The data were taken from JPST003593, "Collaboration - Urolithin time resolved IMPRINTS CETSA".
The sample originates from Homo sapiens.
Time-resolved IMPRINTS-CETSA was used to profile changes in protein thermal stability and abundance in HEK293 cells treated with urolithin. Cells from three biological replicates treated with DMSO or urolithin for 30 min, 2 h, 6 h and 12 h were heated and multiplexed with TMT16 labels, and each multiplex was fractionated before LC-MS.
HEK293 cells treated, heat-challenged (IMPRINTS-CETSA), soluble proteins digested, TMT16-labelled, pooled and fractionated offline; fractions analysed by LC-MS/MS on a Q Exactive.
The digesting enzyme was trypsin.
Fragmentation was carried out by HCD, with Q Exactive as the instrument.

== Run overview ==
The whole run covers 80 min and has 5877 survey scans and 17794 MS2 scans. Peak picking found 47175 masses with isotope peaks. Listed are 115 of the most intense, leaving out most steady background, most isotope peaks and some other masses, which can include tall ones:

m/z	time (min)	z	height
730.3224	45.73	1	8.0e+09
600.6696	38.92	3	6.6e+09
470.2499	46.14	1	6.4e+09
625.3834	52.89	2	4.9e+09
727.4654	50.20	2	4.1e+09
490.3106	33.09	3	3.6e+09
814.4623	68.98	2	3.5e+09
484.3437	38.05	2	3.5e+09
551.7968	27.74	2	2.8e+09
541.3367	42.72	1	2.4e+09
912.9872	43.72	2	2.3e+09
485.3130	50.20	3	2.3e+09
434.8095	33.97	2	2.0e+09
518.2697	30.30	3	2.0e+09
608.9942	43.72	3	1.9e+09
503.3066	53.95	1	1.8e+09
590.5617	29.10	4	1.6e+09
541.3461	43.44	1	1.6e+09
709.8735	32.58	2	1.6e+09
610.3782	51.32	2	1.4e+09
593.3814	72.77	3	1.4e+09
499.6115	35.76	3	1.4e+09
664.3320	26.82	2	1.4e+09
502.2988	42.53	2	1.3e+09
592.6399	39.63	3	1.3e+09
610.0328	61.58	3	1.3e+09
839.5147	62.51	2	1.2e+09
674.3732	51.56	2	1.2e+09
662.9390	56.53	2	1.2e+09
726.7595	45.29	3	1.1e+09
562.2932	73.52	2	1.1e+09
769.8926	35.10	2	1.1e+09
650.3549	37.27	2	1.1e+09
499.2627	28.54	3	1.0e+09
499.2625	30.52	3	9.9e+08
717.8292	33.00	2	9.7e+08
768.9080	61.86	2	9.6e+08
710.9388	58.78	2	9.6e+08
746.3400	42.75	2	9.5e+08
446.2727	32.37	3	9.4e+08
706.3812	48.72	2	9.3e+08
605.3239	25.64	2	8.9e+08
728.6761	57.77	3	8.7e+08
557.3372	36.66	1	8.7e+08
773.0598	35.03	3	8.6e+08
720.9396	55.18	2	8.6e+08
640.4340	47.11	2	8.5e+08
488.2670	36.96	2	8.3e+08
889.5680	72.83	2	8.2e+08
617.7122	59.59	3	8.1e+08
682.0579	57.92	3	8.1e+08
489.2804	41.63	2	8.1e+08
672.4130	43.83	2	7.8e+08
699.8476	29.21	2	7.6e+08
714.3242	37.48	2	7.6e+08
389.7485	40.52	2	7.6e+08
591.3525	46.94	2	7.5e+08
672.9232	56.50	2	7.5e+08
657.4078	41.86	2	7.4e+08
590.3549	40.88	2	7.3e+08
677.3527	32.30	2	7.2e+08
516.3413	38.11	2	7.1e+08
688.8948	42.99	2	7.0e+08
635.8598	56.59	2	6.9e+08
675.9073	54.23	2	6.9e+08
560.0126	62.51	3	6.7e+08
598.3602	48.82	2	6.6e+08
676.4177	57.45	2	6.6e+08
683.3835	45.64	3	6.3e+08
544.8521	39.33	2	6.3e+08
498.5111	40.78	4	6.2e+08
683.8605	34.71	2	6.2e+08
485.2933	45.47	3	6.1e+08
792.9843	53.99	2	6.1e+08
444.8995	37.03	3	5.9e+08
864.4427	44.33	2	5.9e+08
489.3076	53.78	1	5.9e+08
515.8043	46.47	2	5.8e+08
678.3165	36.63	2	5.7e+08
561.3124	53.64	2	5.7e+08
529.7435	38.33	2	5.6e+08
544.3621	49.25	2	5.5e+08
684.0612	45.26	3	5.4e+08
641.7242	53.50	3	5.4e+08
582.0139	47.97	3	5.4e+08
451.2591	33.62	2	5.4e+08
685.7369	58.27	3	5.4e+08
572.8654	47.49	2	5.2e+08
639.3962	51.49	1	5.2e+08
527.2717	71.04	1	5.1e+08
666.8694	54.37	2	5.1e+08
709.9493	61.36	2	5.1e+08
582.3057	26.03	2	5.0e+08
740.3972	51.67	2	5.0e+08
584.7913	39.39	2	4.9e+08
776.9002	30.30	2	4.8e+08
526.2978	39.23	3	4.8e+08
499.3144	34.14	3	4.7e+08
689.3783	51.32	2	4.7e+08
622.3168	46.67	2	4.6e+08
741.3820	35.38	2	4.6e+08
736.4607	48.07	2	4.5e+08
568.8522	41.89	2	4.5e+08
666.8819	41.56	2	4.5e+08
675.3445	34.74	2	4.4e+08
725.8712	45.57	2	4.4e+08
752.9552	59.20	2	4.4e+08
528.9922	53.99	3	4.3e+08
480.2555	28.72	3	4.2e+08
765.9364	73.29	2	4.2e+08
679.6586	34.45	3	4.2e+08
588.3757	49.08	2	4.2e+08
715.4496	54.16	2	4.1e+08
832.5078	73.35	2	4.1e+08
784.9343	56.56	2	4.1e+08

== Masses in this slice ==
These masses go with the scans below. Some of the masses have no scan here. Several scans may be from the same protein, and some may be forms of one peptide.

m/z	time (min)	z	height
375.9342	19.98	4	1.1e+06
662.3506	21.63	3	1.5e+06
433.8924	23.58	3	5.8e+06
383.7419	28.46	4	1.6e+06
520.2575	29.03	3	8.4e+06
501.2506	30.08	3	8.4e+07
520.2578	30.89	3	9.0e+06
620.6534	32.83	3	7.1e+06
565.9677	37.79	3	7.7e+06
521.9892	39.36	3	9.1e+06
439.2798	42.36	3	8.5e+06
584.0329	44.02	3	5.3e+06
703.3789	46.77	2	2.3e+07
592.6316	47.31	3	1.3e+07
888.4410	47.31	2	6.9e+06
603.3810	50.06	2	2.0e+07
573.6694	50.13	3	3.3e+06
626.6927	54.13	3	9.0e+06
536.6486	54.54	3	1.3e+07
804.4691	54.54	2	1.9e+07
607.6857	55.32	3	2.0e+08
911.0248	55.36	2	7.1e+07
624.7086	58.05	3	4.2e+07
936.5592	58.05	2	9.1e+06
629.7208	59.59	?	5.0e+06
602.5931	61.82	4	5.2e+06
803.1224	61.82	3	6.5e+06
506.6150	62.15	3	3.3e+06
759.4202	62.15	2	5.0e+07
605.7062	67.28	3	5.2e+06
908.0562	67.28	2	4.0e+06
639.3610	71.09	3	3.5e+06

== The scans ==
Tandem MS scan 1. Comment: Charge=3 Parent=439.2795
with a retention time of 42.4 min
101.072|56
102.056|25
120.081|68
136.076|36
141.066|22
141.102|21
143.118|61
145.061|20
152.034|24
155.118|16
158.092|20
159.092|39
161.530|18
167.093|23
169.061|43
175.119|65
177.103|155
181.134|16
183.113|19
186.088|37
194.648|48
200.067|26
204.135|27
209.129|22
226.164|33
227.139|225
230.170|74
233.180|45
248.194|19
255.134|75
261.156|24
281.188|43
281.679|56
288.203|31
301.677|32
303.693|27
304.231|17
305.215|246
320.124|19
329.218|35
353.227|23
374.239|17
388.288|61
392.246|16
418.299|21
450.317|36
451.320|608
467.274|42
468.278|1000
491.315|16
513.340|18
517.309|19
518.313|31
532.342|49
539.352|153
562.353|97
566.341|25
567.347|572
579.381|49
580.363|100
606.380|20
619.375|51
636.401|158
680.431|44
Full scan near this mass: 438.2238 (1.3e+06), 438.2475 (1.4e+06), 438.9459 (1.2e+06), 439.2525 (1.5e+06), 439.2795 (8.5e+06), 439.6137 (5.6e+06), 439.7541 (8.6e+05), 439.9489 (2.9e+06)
Peak labels:
451.320,y1
305.215,cleaved tag
562.353,b3
120.081,immonium F
619.375,b4
680.431,y3-NH3
226.164,y1 2+
392.246,b1
Suggested sequence: (tmtpro)-SGLGFVK(tmtpro)
Reliability: 80%

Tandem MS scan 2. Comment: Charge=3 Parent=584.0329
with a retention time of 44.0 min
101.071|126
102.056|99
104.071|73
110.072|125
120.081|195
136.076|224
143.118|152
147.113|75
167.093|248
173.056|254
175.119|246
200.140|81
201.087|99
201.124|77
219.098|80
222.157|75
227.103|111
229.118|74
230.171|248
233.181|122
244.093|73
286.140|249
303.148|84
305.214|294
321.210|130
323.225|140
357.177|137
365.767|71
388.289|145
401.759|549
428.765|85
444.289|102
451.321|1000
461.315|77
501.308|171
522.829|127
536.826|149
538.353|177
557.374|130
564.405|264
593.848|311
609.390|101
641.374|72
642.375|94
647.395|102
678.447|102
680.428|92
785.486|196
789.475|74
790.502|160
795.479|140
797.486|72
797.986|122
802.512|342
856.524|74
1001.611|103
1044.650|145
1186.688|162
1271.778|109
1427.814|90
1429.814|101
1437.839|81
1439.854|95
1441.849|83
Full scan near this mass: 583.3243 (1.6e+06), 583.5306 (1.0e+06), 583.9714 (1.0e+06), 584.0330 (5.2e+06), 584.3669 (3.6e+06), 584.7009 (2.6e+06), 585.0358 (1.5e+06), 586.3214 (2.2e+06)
Peak labels:
451.321,y1
401.759,b4 2+
802.512,b4
593.848,b9 2+
305.214,cleaved tag
564.405,y2
785.486,b4-NH3
501.308,b7 2+
1186.688,b9
536.826,b8 2+
557.374,b2-NH3
1001.611,b7
678.447,y3
428.765,b5-NH3 2+
461.315,b1
789.475,y5-NH3
856.524,b5-NH3
Suggested sequence: (tmtpro)-RILDAAGANLK(tmtpro)
Reliability: 99%

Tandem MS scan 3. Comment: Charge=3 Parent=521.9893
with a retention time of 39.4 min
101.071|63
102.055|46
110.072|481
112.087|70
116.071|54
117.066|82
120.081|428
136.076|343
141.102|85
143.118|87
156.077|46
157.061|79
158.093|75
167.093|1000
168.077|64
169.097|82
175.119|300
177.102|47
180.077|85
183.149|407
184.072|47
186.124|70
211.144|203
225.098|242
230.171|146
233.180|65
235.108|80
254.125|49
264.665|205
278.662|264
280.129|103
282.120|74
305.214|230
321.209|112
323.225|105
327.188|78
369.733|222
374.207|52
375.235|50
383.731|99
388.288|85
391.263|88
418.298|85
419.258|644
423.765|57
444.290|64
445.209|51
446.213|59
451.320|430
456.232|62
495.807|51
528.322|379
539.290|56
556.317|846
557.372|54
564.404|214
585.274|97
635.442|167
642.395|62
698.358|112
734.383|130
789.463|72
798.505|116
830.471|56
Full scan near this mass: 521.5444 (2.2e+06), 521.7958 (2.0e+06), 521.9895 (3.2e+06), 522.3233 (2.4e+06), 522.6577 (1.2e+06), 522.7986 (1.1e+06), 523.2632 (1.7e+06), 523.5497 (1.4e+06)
Peak labels:
556.317,b2
419.258,b1
110.072,immonium H
451.320,y1
183.149,internal PL-CO
528.322,a2
136.076,immonium Y
278.662,b2 2+
305.214,cleaved tag
564.404,y2
211.144,internal PL
635.442,y3
798.505,y4
383.731,b4 2+
391.263,a1
235.108,internal YA
327.188,b3 2+
539.290,b2-NH3
374.207,internal PLY
Suggested sequence: (tmtpro)-NHPLYALK(tmtpro)
Reliability: 99%

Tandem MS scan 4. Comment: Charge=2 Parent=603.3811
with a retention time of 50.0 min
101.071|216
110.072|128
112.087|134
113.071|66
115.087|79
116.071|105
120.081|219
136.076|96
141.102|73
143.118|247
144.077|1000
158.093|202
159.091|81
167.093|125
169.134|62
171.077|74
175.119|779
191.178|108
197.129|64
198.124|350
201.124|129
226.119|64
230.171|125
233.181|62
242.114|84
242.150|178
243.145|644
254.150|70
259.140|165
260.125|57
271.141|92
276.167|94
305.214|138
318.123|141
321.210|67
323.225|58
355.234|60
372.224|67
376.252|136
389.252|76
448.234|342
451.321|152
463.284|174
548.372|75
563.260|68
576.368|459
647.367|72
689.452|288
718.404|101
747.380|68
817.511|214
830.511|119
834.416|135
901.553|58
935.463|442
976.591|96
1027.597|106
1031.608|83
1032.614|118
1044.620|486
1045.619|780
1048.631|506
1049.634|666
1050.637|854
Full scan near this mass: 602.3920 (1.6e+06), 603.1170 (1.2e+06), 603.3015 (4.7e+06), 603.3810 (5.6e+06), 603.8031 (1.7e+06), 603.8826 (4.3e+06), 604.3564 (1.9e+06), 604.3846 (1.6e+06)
Peak labels:
175.119,y1
576.368,b3
689.452,b4
101.071,immonium Q
817.511,b5
158.093,y1-NH3
463.284,b2
259.140,y2-NH3
305.214,cleaved tag
376.252,b1
112.087,immonium R-NH3
830.511,y7
276.167,y2
389.252,y3
548.372,a3
372.224,y3-NH3
355.234,internal LLQ
Suggested sequence: (tmtpro)-ASLLQLTR
Reliability: 99%

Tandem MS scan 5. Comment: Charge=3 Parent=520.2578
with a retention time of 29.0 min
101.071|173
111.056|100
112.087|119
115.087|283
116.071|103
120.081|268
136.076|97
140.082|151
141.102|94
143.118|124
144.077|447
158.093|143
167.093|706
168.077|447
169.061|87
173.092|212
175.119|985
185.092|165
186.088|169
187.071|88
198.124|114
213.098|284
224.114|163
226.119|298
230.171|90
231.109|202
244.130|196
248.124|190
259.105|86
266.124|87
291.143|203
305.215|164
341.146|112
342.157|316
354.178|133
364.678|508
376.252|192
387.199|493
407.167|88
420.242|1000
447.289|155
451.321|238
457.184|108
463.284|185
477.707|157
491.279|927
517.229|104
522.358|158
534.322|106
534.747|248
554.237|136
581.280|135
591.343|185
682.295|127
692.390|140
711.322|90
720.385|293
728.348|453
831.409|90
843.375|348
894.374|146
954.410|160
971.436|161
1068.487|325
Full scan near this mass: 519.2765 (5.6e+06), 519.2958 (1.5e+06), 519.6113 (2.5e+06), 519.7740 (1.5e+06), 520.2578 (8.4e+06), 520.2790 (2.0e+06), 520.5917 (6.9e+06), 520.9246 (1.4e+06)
Peak labels:
420.242,b1
175.119,y1
491.279,b2
364.678,y5 2+
387.199,y3
728.348,y5
843.375,y6
1068.487,y8
342.157,internal FH(cam)
226.119,internal PQ
120.081,immonium F
534.747,y8 2+
291.143,y4 2+
463.284,a2
101.071,immonium Q
305.215,cleaved tag
971.436,y7
954.410,y7-NH3
477.707,y7-NH3 2+
158.093,y1-NH3
554.237,internal DFH(cam)P
581.280,y4
682.295,internal PQDFH(cam)
112.087,immonium R-NH3
198.124,internal PQ-CO
341.146,internal PQD
457.184,internal DFH(cam)
711.322,y5-NH3
407.167,internal H(cam)PD
Suggested sequence: (tmtpro)-DAPQDFH(cam)PDR
Reliability: 90%

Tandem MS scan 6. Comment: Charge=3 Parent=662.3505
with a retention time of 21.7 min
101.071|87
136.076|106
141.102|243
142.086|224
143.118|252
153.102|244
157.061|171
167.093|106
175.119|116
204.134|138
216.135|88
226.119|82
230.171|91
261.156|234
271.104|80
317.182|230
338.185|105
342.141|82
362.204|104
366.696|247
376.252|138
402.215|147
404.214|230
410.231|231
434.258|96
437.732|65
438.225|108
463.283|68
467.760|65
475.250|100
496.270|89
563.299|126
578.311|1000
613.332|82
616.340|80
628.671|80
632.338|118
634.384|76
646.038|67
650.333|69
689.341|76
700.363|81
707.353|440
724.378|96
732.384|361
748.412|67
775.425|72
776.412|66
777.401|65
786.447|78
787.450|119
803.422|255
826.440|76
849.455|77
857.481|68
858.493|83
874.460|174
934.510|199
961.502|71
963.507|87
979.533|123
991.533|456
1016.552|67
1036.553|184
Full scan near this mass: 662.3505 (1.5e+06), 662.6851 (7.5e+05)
Peak labels: no assignments
Suggested sequence: unidentified

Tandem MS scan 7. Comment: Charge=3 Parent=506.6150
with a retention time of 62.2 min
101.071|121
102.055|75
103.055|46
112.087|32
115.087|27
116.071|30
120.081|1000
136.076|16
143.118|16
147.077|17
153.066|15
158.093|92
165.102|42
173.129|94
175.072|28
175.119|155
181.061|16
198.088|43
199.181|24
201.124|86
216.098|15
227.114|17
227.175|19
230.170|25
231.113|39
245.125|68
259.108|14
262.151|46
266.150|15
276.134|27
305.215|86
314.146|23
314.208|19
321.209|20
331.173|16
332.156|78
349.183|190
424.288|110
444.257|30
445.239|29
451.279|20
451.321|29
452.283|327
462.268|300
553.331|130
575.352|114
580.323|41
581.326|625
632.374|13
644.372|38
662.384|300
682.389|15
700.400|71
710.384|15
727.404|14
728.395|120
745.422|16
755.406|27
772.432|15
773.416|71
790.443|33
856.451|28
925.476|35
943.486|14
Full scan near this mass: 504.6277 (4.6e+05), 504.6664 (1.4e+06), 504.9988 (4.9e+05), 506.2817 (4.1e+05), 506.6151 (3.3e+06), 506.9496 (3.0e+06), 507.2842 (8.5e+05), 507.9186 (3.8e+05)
Peak labels:
120.081,immonium F
581.326,b2
452.283,b1
462.268,y4
662.384,y6
349.183,y3
175.119,y1
553.331,a2
101.071,immonium Q
728.395,b3
575.352,y5
424.288,a1
173.129,internal SL-CO
158.093,y1-NH3
305.215,cleaved tag
201.124,internal SL
332.156,y3-NH3
102.055,immonium E
773.416,y7-NH3
700.400,a3
245.125,y2-NH3
262.151,y2
198.088,internal QS-H2O
644.372,y6-H2O
925.476,b5-H2O
790.443,y7
112.087,immonium R-NH3
444.257,y4-H2O
445.239,y4-NH3
175.072,internal SS
856.451,b4
276.134,internal FQ
199.181,internal LL-CO
227.175,internal LL
314.208,internal SLL
147.077,internal SS-CO
331.173,y3-H2O
216.098,internal QS
772.432,y7-H2O
710.384,b3-H2O
943.486,b5
Suggested sequence: (tmtpro)-FEFQSLLSSR
Reliability: 99%

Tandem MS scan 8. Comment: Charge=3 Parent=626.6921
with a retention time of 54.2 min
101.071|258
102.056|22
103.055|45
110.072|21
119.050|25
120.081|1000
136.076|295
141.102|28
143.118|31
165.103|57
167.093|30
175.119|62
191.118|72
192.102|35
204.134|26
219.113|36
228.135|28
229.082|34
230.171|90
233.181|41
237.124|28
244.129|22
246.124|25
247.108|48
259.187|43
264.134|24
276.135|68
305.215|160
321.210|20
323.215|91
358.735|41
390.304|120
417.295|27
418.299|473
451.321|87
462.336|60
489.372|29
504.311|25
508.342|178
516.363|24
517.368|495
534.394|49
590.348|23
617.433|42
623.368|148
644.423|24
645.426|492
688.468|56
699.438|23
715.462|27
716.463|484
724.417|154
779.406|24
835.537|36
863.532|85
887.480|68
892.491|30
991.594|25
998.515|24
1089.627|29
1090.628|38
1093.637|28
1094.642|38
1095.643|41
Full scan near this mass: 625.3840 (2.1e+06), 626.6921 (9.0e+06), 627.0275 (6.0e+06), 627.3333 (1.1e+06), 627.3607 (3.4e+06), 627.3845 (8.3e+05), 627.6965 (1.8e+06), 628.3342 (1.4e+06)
Peak labels:
120.081,immonium F
517.368,b2
645.426,b3
716.463,b4
418.299,b1
136.076,immonium Y
101.071,immonium Q
305.215,cleaved tag
724.417,y3
623.368,y2
390.304,a1
451.321,y1
863.532,b5
191.118,internal AF-CO
276.135,internal FQ
887.480,y4
688.468,a4
617.433,a3
835.537,a5
219.113,internal AF
489.372,a2
228.135,internal VQ
991.594,b6
998.515,y5-NH3
699.438,b4-NH3
Suggested sequence: (tmtpro)-LVQAFQYTD(cam)K(tmtpro)
Reliability: 90%

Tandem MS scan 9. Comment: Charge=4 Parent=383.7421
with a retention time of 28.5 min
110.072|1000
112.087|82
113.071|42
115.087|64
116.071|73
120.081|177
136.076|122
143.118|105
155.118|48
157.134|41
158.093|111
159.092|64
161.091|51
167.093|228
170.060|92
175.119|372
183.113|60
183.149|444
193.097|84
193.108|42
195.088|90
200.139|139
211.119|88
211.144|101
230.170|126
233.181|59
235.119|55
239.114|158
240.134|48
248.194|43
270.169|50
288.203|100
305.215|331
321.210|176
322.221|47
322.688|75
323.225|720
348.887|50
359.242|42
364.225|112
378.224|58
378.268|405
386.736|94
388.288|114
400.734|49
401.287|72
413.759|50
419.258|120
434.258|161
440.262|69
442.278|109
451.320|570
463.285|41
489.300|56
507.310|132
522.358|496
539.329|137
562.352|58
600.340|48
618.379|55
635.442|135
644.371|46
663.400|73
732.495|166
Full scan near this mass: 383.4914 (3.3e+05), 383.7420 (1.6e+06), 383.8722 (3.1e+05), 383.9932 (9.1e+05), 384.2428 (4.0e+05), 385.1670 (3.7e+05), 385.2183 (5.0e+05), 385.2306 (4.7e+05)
Peak labels:
175.119,y1
305.215,cleaved tag
434.258,b1
158.093,y1-NH3
288.203,y2
112.087,immonium R-NH3
322.688,y5 2+
401.287,y3
618.379,b3
644.371,y5
Suggested sequence: (tmtpro)-ELALRNELIR selected as M+1
Reliability: 70%

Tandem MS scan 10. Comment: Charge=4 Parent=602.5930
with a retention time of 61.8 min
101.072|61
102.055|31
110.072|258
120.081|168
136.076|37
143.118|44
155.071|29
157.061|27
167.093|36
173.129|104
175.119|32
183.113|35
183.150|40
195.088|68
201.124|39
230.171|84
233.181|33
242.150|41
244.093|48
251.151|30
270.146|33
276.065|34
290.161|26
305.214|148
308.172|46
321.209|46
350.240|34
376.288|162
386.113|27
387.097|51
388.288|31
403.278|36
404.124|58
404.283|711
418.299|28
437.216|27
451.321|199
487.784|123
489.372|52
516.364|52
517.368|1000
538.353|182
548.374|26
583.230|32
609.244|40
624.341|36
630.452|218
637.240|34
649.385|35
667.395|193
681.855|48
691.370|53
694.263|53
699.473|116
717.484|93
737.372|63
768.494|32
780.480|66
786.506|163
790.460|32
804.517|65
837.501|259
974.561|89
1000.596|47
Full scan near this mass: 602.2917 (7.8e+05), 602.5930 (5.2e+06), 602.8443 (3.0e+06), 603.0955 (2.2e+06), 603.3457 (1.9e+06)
Peak labels:
517.368,b2
404.283,b1
837.501,y5
110.072,immonium H
630.452,b3
451.321,y1
667.395,y3
538.353,y2
786.506,b5-H2O
376.288,a1
305.214,cleaved tag
487.784,y6 2+
699.473,b4-H2O
173.129,internal IS-CO
717.484,b4
974.561,y6
195.088,internal HG
780.480,y4
804.517,b5
737.372,y10-NH3 2+
101.072,immonium Q
404.124,internal QDC(cam)
489.372,a2
244.093,internal QD
681.855,y9 2+
308.172,internal LHG
242.150,internal LQ
201.124,internal IS
624.341,y8 2+
167.093,internal HG-CO
649.385,y3-H2O
183.113,internal IS-H2O
276.065,internal DC(cam)
102.055,immonium E
251.151,internal LH
437.216,internal HGIE
Suggested sequence: (tmtpro)-VLISSLQDC(cam)LHGIESK(tmtpro)
Reliability: 99%

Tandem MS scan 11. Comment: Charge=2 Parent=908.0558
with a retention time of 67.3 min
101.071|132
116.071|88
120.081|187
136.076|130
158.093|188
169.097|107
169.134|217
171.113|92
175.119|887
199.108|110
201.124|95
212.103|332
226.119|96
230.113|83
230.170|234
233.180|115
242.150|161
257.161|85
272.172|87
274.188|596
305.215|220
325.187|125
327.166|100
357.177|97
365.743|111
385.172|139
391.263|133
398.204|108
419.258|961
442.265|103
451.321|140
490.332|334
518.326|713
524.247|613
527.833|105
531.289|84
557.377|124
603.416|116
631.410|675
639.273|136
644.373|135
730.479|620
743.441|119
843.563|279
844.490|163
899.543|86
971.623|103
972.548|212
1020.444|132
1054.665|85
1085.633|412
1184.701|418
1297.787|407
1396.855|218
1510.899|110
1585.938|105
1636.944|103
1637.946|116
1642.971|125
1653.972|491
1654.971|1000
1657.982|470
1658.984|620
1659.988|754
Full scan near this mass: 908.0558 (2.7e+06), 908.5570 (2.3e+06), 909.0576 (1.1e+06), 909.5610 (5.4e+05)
Peak labels:
419.258,b1
175.119,y1
518.326,b2
631.410,b3
730.479,b4
274.188,y2
1184.701,y10
1085.633,y9
1297.787,y11
490.332,a2
212.103,internal QT-H2O
843.563,b5
305.215,cleaved tag
1396.855,y12
972.548,y8
158.093,y1-NH3
844.490,y7
242.150,internal LQ
644.373,y5
391.263,a1
101.071,immonium Q
743.441,y6
603.416,a3
971.623,b6
442.265,internal VLQT
357.177,internal QEV
201.124,internal TV
899.543,precursor-NH3 2+
1054.665,b7-H2O
257.161,y2-NH3
531.289,y4
230.113,internal QT
Suggested sequence: (tmtpro)-NVIVLQTVLQEVR
Reliability: 99%

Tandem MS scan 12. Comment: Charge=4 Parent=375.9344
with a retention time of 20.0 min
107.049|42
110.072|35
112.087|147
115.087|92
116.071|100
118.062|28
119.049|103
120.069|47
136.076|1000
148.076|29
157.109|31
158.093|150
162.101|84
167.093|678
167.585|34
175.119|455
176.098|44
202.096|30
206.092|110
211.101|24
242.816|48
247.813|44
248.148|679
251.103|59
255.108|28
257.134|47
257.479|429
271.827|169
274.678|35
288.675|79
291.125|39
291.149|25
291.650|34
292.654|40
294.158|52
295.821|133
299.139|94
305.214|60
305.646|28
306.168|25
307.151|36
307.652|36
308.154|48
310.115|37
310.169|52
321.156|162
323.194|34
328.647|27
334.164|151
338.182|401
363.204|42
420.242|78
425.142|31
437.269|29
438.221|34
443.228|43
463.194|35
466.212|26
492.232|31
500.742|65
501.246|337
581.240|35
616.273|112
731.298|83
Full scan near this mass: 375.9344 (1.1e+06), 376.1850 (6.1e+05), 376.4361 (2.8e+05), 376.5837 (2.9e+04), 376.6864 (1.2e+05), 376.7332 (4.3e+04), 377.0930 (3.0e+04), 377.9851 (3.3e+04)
Peak labels:
136.076,immonium Y
175.119,y1
257.479,b3 3+
338.182,y2
501.246,y3
321.156,y2-NH3
334.164,b5 3+
158.093,y1-NH3
112.087,immonium R-NH3
295.821,b4 3+
616.273,y4
731.298,y5
288.675,b2 2+
420.242,b1
500.742,b5 2+
305.214,cleaved tag
443.228,b4 2+
310.115,internal H(cam)D
110.072,immonium H
463.194,y6 2+
581.240,internal RH(cam)DD
157.109,y1-H2O
492.232,b5-NH3 2+
425.142,internal H(cam)DD
Suggested sequence: (tmtpro)-DRH(cam)DDYYR
Reliability: 75%

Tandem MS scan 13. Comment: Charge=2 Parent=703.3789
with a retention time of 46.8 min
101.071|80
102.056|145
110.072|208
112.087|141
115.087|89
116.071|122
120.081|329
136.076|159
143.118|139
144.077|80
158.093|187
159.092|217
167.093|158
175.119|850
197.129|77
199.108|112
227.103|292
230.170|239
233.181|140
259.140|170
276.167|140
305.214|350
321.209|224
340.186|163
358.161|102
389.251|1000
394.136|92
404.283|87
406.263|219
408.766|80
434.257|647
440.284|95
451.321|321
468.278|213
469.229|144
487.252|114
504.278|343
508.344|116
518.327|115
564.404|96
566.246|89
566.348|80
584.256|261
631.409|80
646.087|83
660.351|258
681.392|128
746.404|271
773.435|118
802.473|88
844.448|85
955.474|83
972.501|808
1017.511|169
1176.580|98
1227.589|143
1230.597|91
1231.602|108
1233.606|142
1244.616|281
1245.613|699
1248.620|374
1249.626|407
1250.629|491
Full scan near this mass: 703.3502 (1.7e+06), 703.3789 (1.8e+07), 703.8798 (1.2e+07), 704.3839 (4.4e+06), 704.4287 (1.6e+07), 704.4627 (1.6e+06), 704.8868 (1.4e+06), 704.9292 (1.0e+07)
Peak labels:
389.251,y3
175.119,y1
972.501,y8
434.257,b1
305.214,cleaved tag
504.278,y4
746.404,y6
584.256,internal PELED
660.351,b3
406.263,a1
158.093,y1-NH3
259.140,y2-NH3
1017.511,b6
340.186,internal PEL
102.056,immonium E
469.229,internal PELE
112.087,immonium R-NH3
276.167,y2
773.435,b4
487.252,y4-NH3
358.161,internal LED
955.474,y8-NH3
Suggested sequence: (tmtpro)-EPELEDLTR
Reliability: 99%

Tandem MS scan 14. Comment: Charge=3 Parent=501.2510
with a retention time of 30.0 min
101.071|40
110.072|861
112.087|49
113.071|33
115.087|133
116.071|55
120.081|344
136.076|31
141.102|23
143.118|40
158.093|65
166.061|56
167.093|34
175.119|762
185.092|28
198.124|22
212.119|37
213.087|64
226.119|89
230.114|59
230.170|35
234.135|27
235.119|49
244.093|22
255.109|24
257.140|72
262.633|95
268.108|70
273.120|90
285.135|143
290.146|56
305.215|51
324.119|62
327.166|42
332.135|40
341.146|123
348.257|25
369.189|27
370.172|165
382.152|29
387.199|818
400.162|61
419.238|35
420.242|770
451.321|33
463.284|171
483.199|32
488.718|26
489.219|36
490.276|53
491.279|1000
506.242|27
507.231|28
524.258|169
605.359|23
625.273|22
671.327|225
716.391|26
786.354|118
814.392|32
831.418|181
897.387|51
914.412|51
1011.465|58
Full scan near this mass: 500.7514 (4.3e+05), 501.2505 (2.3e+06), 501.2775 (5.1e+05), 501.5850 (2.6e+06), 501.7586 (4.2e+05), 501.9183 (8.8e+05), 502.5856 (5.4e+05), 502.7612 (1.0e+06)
Against scan 5, this peptide measures about 57.02 Da lighter. Shared peaks include that scan's b1, b2, y1 and y3. Moved by the same mass, divided by the ion's charge: that scan's y4 to 524.258, y4 2+ to 262.633, y5 to 671.327, y6 to 786.354, y7 to 914.412.
Peak labels:
491.279,b2
110.072,immonium H
387.199,y3
420.242,b1
175.119,y1
120.081,immonium F
671.327,y5
831.418,b5
463.284,a2
524.258,y4
370.172,y3-NH3
285.135,internal FH
341.146,internal PQD
786.354,y6
262.633,y4 2+
273.120,y2-NH3
226.119,internal PQ
257.140,internal FH-CO
158.093,y1-NH3
213.087,internal PD
400.162,internal DFH
1011.465,y8
290.146,y2
914.412,y7
897.387,y7-NH3
305.215,cleaved tag
235.119,internal HP
112.087,immonium R-NH3
101.071,immonium Q
814.392,b5-NH3
185.092,internal PD-CO
507.231,y4-NH3
369.189,y3-H2O
716.391,b4
244.093,internal QD
625.273,internal PQDFH
198.124,internal PQ-CO
Suggested sequence: (tmtpro)-DAPQDFHPDR
Reliability: 99%

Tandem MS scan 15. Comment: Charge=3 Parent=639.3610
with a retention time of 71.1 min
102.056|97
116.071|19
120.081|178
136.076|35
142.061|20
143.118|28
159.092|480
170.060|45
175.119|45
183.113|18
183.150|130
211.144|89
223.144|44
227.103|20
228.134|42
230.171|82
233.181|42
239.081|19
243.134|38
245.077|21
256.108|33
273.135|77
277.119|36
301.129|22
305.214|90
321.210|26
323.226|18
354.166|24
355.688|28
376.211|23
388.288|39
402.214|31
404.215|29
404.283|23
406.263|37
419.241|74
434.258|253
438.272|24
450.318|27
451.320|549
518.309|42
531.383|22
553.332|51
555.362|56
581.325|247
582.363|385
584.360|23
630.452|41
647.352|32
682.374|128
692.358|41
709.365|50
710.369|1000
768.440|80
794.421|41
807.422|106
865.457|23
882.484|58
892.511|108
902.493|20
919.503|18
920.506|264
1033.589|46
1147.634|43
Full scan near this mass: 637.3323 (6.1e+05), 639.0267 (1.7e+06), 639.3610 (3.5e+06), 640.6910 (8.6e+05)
Peak labels: no assignments
Suggested sequence: no reliable match

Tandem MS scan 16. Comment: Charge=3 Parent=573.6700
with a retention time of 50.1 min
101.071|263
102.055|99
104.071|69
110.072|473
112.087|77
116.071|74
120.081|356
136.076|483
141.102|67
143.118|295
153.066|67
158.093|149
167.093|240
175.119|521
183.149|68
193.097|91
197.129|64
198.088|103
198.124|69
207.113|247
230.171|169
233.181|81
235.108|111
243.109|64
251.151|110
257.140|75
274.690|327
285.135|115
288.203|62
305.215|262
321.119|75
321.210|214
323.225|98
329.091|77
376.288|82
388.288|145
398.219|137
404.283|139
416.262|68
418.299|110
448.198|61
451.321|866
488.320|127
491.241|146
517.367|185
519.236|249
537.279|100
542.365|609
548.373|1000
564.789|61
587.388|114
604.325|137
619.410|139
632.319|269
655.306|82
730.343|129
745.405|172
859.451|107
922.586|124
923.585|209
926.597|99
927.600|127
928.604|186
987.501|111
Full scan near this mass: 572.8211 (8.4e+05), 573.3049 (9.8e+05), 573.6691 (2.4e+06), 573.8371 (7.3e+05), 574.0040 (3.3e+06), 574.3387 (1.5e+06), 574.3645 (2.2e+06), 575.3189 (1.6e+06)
Peak labels:
548.373,y2
451.321,y1
136.076,immonium Y
110.072,immonium H
120.081,immonium F
274.690,y2 2+
632.319,b5
101.071,immonium Q
305.215,cleaved tag
519.236,b4
207.113,a2
745.405,b6
491.241,a4
619.410,y3
398.219,internal FHL
604.325,a5
285.135,internal FH
235.108,b2
987.501,b8
251.151,internal HL
859.451,b7
257.140,internal FH-CO
243.109,internal NQ
448.198,internal YFH
Suggested sequence: AYFHLLNQIAPK(tmtpro)
Reliability: 99%

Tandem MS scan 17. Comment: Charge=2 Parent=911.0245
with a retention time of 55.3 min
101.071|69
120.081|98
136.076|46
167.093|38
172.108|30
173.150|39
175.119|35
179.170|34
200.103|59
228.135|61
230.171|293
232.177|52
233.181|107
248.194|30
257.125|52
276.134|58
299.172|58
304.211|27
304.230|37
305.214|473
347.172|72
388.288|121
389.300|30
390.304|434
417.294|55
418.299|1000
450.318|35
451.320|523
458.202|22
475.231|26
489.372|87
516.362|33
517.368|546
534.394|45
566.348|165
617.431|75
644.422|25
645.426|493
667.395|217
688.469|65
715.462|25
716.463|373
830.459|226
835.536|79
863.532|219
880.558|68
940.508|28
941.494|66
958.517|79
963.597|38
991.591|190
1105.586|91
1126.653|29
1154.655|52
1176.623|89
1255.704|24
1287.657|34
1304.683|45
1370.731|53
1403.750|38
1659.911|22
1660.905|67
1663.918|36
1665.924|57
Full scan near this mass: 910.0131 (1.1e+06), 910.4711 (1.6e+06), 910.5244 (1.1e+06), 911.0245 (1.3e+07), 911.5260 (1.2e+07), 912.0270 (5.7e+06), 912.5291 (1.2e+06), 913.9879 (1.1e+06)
Relative to scan 8, this peptide measures about 57.02 Da lighter. The peaks in common include that scan's b1, b2, b3, b4, b5, b6 and y1. Moved by the same mass: that scan's y2 to 566.348, y3 to 667.395, y4 to 830.459.
Peak labels:
418.299,b1
517.368,b2
451.320,y1
645.426,b3
305.214,cleaved tag
390.304,a1
716.463,b4
830.459,y4
863.532,b5
667.395,y3
991.591,b6
566.348,y2
120.081,immonium F
1105.586,y6
1176.623,y7
489.372,a2
958.517,y5
835.536,a5
617.431,a3
347.172,internal QAF
101.071,immonium Q
941.494,y5-NH3
688.469,a4
228.135,internal VQ
200.103,internal QA
276.134,internal FQ
299.172,internal VQA
1370.731,b9
1154.655,b7
136.076,immonium Y
1304.683,y8
1403.750,y9
963.597,a6
1287.657,y8-NH3
172.108,internal QA-CO
1126.653,a7
940.508,y5-H2O
475.231,internal QAFQ
1255.704,b8
Suggested sequence: (tmtpro)-LVQAFQYTDK(tmtpro)
Reliability: 99%

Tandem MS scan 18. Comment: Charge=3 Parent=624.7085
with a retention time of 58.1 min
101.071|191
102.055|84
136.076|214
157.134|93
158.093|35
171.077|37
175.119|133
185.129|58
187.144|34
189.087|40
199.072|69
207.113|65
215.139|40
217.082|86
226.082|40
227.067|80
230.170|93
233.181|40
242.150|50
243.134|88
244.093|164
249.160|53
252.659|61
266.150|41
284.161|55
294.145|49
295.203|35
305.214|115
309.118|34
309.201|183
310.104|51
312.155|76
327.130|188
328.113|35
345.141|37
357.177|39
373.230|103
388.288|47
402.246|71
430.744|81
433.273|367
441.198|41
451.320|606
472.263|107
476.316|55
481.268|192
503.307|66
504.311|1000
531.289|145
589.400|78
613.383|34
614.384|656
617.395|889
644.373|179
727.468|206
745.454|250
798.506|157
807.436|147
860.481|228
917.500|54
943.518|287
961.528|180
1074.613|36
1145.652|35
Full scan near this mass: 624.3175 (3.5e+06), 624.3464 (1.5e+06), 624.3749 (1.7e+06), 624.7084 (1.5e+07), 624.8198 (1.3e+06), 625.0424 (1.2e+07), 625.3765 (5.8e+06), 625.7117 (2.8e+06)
Peak labels:
504.311,b2
617.395,b3
614.384,y2
451.320,y1
433.273,b1
943.518,b6-H2O
745.454,b4
860.481,b5
136.076,immonium Y
727.468,y3
101.071,immonium Q
327.130,internal QDT-H2O
961.528,b6
244.093,internal QD
798.506,y4
305.214,cleaved tag
157.134,internal AL-CO
217.082,internal DT
589.400,a3
199.072,internal DT-H2O
185.129,internal AL
476.316,a2
242.150,internal LQ
215.139,internal TL
189.087,internal DT-CO
357.177,internal LQD
345.141,internal QDT
1074.613,b7
1145.652,b8
187.144,internal TL-CO
Suggested sequence: (tmtpro)-QALQDTLALYK(tmtpro)
Reliability: 99%

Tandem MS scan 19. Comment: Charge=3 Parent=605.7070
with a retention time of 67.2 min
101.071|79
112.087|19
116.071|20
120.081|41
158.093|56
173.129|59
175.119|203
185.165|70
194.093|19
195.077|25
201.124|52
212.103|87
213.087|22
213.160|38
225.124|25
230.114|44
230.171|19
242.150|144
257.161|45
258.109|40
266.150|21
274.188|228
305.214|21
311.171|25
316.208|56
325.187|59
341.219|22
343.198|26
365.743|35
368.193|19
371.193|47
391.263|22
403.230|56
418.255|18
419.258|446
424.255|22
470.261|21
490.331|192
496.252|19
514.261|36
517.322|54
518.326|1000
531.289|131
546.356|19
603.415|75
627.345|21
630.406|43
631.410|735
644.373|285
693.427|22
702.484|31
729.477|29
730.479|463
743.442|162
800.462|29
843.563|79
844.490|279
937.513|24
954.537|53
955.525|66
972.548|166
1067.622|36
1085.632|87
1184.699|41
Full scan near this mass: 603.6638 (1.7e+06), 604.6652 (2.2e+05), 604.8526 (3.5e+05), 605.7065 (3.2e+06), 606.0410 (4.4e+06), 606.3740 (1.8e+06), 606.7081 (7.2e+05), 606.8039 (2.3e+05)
Same neutral mass as scan 11, at another charge and at about the same time. Shared peaks include that scan's y2, y4, y5, y6, y7, y8, y9 and y10.
Peak labels:
518.326,b2
631.410,b3
730.479,b4
419.258,b1
644.373,y5
844.490,y7
274.188,y2
175.119,y1
490.331,a2
972.548,y8
743.442,y6
242.150,internal LQ
531.289,y4
212.103,internal QT-H2O
1085.632,y9
101.071,immonium Q
843.563,b5
603.415,a3
185.165,internal VI-CO
955.525,y8-NH3
173.129,internal TV-CO
325.187,internal LQT-H2O
403.230,y3
158.093,y1-NH3
954.537,y8-H2O
201.124,internal TV
371.193,internal LQE
257.161,y2-NH3
230.114,internal QT
1184.699,y10
258.109,internal QE
213.160,internal VI
1067.622,y9-H2O
514.261,y4-NH3
702.484,a4
343.198,internal LQT
391.263,a1
341.219,internal VLQ
266.150,y4 2+
470.261,internal VLQE
627.345,y5-NH3
305.214,cleaved tag
112.087,immonium R-NH3
Suggested sequence: (tmtpro)-NVIVLQTVLQEVR
Reliability: 99%

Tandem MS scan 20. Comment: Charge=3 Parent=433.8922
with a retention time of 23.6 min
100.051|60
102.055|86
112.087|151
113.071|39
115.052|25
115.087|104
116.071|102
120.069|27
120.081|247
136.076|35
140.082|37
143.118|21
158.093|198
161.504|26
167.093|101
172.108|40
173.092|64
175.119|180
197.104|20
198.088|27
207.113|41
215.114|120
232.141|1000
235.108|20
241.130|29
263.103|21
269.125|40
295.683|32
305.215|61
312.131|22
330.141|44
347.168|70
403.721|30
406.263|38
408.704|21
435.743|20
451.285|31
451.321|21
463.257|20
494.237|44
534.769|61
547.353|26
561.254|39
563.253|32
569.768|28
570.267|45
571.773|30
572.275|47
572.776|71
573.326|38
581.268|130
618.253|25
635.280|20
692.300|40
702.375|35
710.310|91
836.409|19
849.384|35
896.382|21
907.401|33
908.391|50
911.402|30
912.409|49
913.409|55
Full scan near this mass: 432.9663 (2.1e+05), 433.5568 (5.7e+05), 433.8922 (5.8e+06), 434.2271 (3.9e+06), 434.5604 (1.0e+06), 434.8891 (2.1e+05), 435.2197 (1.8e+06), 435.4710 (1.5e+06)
Peak labels:
232.141,y2
120.081,immonium F
158.093,y1-NH3
175.119,y1
112.087,immonium R-NH3
581.268,y5
215.114,y2-NH3
710.310,y6
102.055,immonium E
347.168,y3
534.769,b6 2+
305.215,cleaved tag
494.237,y4
330.141,y3-NH3
207.113,internal SF-CO
692.300,y6-H2O
406.263,a1
849.384,y7-NH3
702.375,b3-NH3
295.683,b2 2+
563.253,y5-H2O
403.721,b4 2+
263.103,internal FD
235.108,internal SF
Suggested sequence: (tmtpro)-ERESFDGR
Reliability: 99%

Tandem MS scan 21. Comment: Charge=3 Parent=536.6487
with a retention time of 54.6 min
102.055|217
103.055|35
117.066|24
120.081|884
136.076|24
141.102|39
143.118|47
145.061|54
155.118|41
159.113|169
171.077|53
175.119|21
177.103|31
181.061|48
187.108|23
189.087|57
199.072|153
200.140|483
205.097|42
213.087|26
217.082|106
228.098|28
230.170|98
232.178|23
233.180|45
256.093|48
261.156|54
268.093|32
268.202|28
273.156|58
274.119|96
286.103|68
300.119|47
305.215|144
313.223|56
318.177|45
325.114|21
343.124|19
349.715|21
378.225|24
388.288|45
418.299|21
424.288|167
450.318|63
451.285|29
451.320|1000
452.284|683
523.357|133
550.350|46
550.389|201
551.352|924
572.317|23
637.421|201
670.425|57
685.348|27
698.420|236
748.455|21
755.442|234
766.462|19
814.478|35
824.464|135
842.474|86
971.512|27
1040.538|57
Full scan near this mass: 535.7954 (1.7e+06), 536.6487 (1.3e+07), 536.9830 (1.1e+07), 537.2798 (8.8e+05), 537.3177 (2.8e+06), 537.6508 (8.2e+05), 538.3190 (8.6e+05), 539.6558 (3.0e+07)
Peak labels:
451.320,y1
551.352,b2
120.081,immonium F
452.284,b1
698.420,b3
755.442,b4
102.055,immonium E
550.389,y2
637.421,y3
159.113,internal SV-CO
424.288,a1
199.072,internal SE-H2O
305.215,cleaved tag
824.464,b5-H2O
523.357,a2
217.082,internal SE
842.474,b5
670.425,a3
189.087,internal SE-CO
1040.538,b7-H2O
145.061,internal GS
205.097,internal FG
814.478,a5
177.103,internal FG-CO
971.512,b6
117.066,internal GS-CO
187.108,internal SV
748.455,y4-H2O
766.462,y4
Suggested sequence: (tmtpro)-FVFGSESVK(tmtpro)
Reliability: 99%

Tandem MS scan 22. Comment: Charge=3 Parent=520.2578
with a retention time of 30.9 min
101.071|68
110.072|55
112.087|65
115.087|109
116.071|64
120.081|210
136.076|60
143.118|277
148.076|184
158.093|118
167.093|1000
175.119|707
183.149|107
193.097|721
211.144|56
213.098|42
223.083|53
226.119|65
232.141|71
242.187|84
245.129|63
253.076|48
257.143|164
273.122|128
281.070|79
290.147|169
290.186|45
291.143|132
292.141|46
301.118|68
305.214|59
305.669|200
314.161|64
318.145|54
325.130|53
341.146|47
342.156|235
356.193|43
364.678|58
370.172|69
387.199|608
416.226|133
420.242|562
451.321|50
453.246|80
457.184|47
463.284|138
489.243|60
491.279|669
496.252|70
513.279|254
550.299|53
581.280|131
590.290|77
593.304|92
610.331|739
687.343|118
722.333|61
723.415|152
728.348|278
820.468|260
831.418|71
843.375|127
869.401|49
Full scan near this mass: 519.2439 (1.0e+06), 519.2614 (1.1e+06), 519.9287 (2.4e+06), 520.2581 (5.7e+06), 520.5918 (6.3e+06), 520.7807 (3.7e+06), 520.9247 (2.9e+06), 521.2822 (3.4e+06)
The same precursor as scan 5, but 2 min later. Shared peaks include scan 5's b2, y1, y3, y4, y4 2+, y5, y5 2+ and y6.
Peak labels:
175.119,y1
491.279,b2
387.199,y3
420.242,b1
728.348,y5
120.081,immonium F
290.147,y2
463.284,a2
291.143,y4 2+
581.280,y4
273.122,y2-NH3
843.375,y6
158.093,y1-NH3
831.418,b5
370.172,y3-NH3
101.071,immonium Q
112.087,immonium R-NH3
305.214,cleaved tag
364.678,y5 2+
110.072,immonium H
341.146,internal PQD
457.184,internal DFH(cam)
Suggested sequence: (tmtpro)-DAPQDFH(cam)PDR
Reliability: 90%

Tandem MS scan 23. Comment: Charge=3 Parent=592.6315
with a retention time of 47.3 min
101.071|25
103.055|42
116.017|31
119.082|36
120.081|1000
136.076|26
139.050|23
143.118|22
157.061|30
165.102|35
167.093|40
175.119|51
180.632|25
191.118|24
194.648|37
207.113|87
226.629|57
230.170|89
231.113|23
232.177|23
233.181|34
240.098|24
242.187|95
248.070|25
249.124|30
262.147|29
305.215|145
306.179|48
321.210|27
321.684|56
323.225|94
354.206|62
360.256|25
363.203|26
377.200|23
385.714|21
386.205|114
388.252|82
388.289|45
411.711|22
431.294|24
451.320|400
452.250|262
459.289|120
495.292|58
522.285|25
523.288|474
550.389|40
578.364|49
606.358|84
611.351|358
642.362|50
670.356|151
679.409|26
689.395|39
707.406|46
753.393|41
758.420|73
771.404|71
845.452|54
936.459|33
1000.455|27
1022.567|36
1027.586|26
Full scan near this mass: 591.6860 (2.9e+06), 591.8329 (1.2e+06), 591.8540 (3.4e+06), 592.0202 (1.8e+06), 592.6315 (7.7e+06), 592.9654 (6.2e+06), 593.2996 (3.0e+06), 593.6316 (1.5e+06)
Peak labels:
120.081,immonium F
523.288,b2
451.320,y1
611.351,y2
452.250,b1
670.356,b3
305.215,cleaved tag
459.289,b2-CH4SO
606.358,b3-CH4SO
758.420,y3
771.404,b4
495.292,a2
845.452,y4
642.362,a3
306.179,y2 2+
707.406,b4-CH4SO
753.393,b4-H2O
249.124,internal FT
1000.455,b6-H2O
248.070,internal C(cam)S
231.113,internal FT-H2O
Suggested sequence: (tmtpro)-M(ox)AFTC(cam)SFC(cam)K(tmtpro)
Reliability: 99%

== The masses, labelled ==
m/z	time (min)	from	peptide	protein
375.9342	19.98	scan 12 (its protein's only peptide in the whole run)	(tmtpro)-DRH(cam)DDYYR (uncertain)	CPSF6, if the peptide is right (rests on one peptide)
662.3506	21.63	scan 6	no label	-
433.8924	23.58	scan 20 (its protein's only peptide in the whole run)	(tmtpro)-ERESFDGR	ASCC1 (rests on one peptide)
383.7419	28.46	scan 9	(tmtpro)-ELALRNELIR selected as M+1 (uncertain)	SPTBN1 (or a close relative), if the peptide is right
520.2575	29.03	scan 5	(tmtpro)-DAPQDFH(cam)PDR	FLNA
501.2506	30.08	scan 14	(tmtpro)-DAPQDFHPDR	FLNA
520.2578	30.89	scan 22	(tmtpro)-DAPQDFH(cam)PDR	FLNA
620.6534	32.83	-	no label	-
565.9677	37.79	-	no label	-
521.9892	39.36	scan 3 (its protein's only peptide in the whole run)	(tmtpro)-NHPLYALK(tmtpro)	XPC (rests on one peptide)
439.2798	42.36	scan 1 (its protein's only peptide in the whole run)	(tmtpro)-SGLGFVK(tmtpro) (uncertain)	ICE1, if the peptide is right (rests on one peptide)
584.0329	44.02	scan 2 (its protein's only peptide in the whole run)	(tmtpro)-RILDAAGANLK(tmtpro)	GRHPR (rests on one peptide)
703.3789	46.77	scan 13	(tmtpro)-EPELEDLTR	RANBP2
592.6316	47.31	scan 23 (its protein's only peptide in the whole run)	(tmtpro)-M(ox)AFTC(cam)SFC(cam)K(tmtpro)	ZNF326 (rests on one peptide)
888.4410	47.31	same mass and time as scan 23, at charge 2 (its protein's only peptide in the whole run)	(tmtpro)-M(ox)AFTC(cam)SFC(cam)K(tmtpro)	ZNF326 (rests on one peptide)
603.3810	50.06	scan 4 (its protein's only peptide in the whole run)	(tmtpro)-ASLLQLTR	SPC24 (rests on one peptide)
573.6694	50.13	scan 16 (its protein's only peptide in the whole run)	AYFHLLNQIAPK(tmtpro)	PLS3 (or a close relative) (rests on one peptide)
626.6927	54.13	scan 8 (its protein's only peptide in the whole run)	(tmtpro)-LVQAFQYTD(cam)K(tmtpro)	PRDX4 (rests on one peptide)
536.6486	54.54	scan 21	(tmtpro)-FVFGSESVK(tmtpro)	RANBP2 (or a close relative)
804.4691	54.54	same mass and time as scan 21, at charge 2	(tmtpro)-FVFGSESVK(tmtpro)	RANBP2 (or a close relative)
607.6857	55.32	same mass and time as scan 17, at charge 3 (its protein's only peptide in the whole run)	(tmtpro)-LVQAFQYTDK(tmtpro)	PRDX4 (rests on one peptide)
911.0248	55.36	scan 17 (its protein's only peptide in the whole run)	(tmtpro)-LVQAFQYTDK(tmtpro)	PRDX4 (rests on one peptide)
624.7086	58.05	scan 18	(tmtpro)-QALQDTLALYK(tmtpro)	SPTBN1
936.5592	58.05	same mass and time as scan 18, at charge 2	(tmtpro)-QALQDTLALYK(tmtpro)	SPTBN1
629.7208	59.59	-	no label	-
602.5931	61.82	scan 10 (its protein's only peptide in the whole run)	(tmtpro)-VLISSLQDC(cam)LHGIESK(tmtpro)	CPSF6 (rests on one peptide)
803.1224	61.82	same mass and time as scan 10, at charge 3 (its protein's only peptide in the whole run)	(tmtpro)-VLISSLQDC(cam)LHGIESK(tmtpro)	CPSF6 (rests on one peptide)
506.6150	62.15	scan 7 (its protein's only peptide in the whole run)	(tmtpro)-FEFQSLLSSR	PLPP6 (rests on one peptide)
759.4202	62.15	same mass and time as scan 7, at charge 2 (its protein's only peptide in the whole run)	(tmtpro)-FEFQSLLSSR	PLPP6 (rests on one peptide)
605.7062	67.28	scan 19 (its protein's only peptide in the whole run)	(tmtpro)-NVIVLQTVLQEVR	DIS3 (rests on one peptide)
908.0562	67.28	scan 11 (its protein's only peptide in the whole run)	(tmtpro)-NVIVLQTVLQEVR	DIS3 (rests on one peptide)
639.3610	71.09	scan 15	no label	-

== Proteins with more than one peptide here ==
- Scans 13 and 21: 2 peptides of E3 SUMO-protein ligase RanBP2 (RANBP2, P49792). These scans cover residues 413-421 and 2514-2522 of its 3224 residues. 1 of the peptides could also come from a close relative.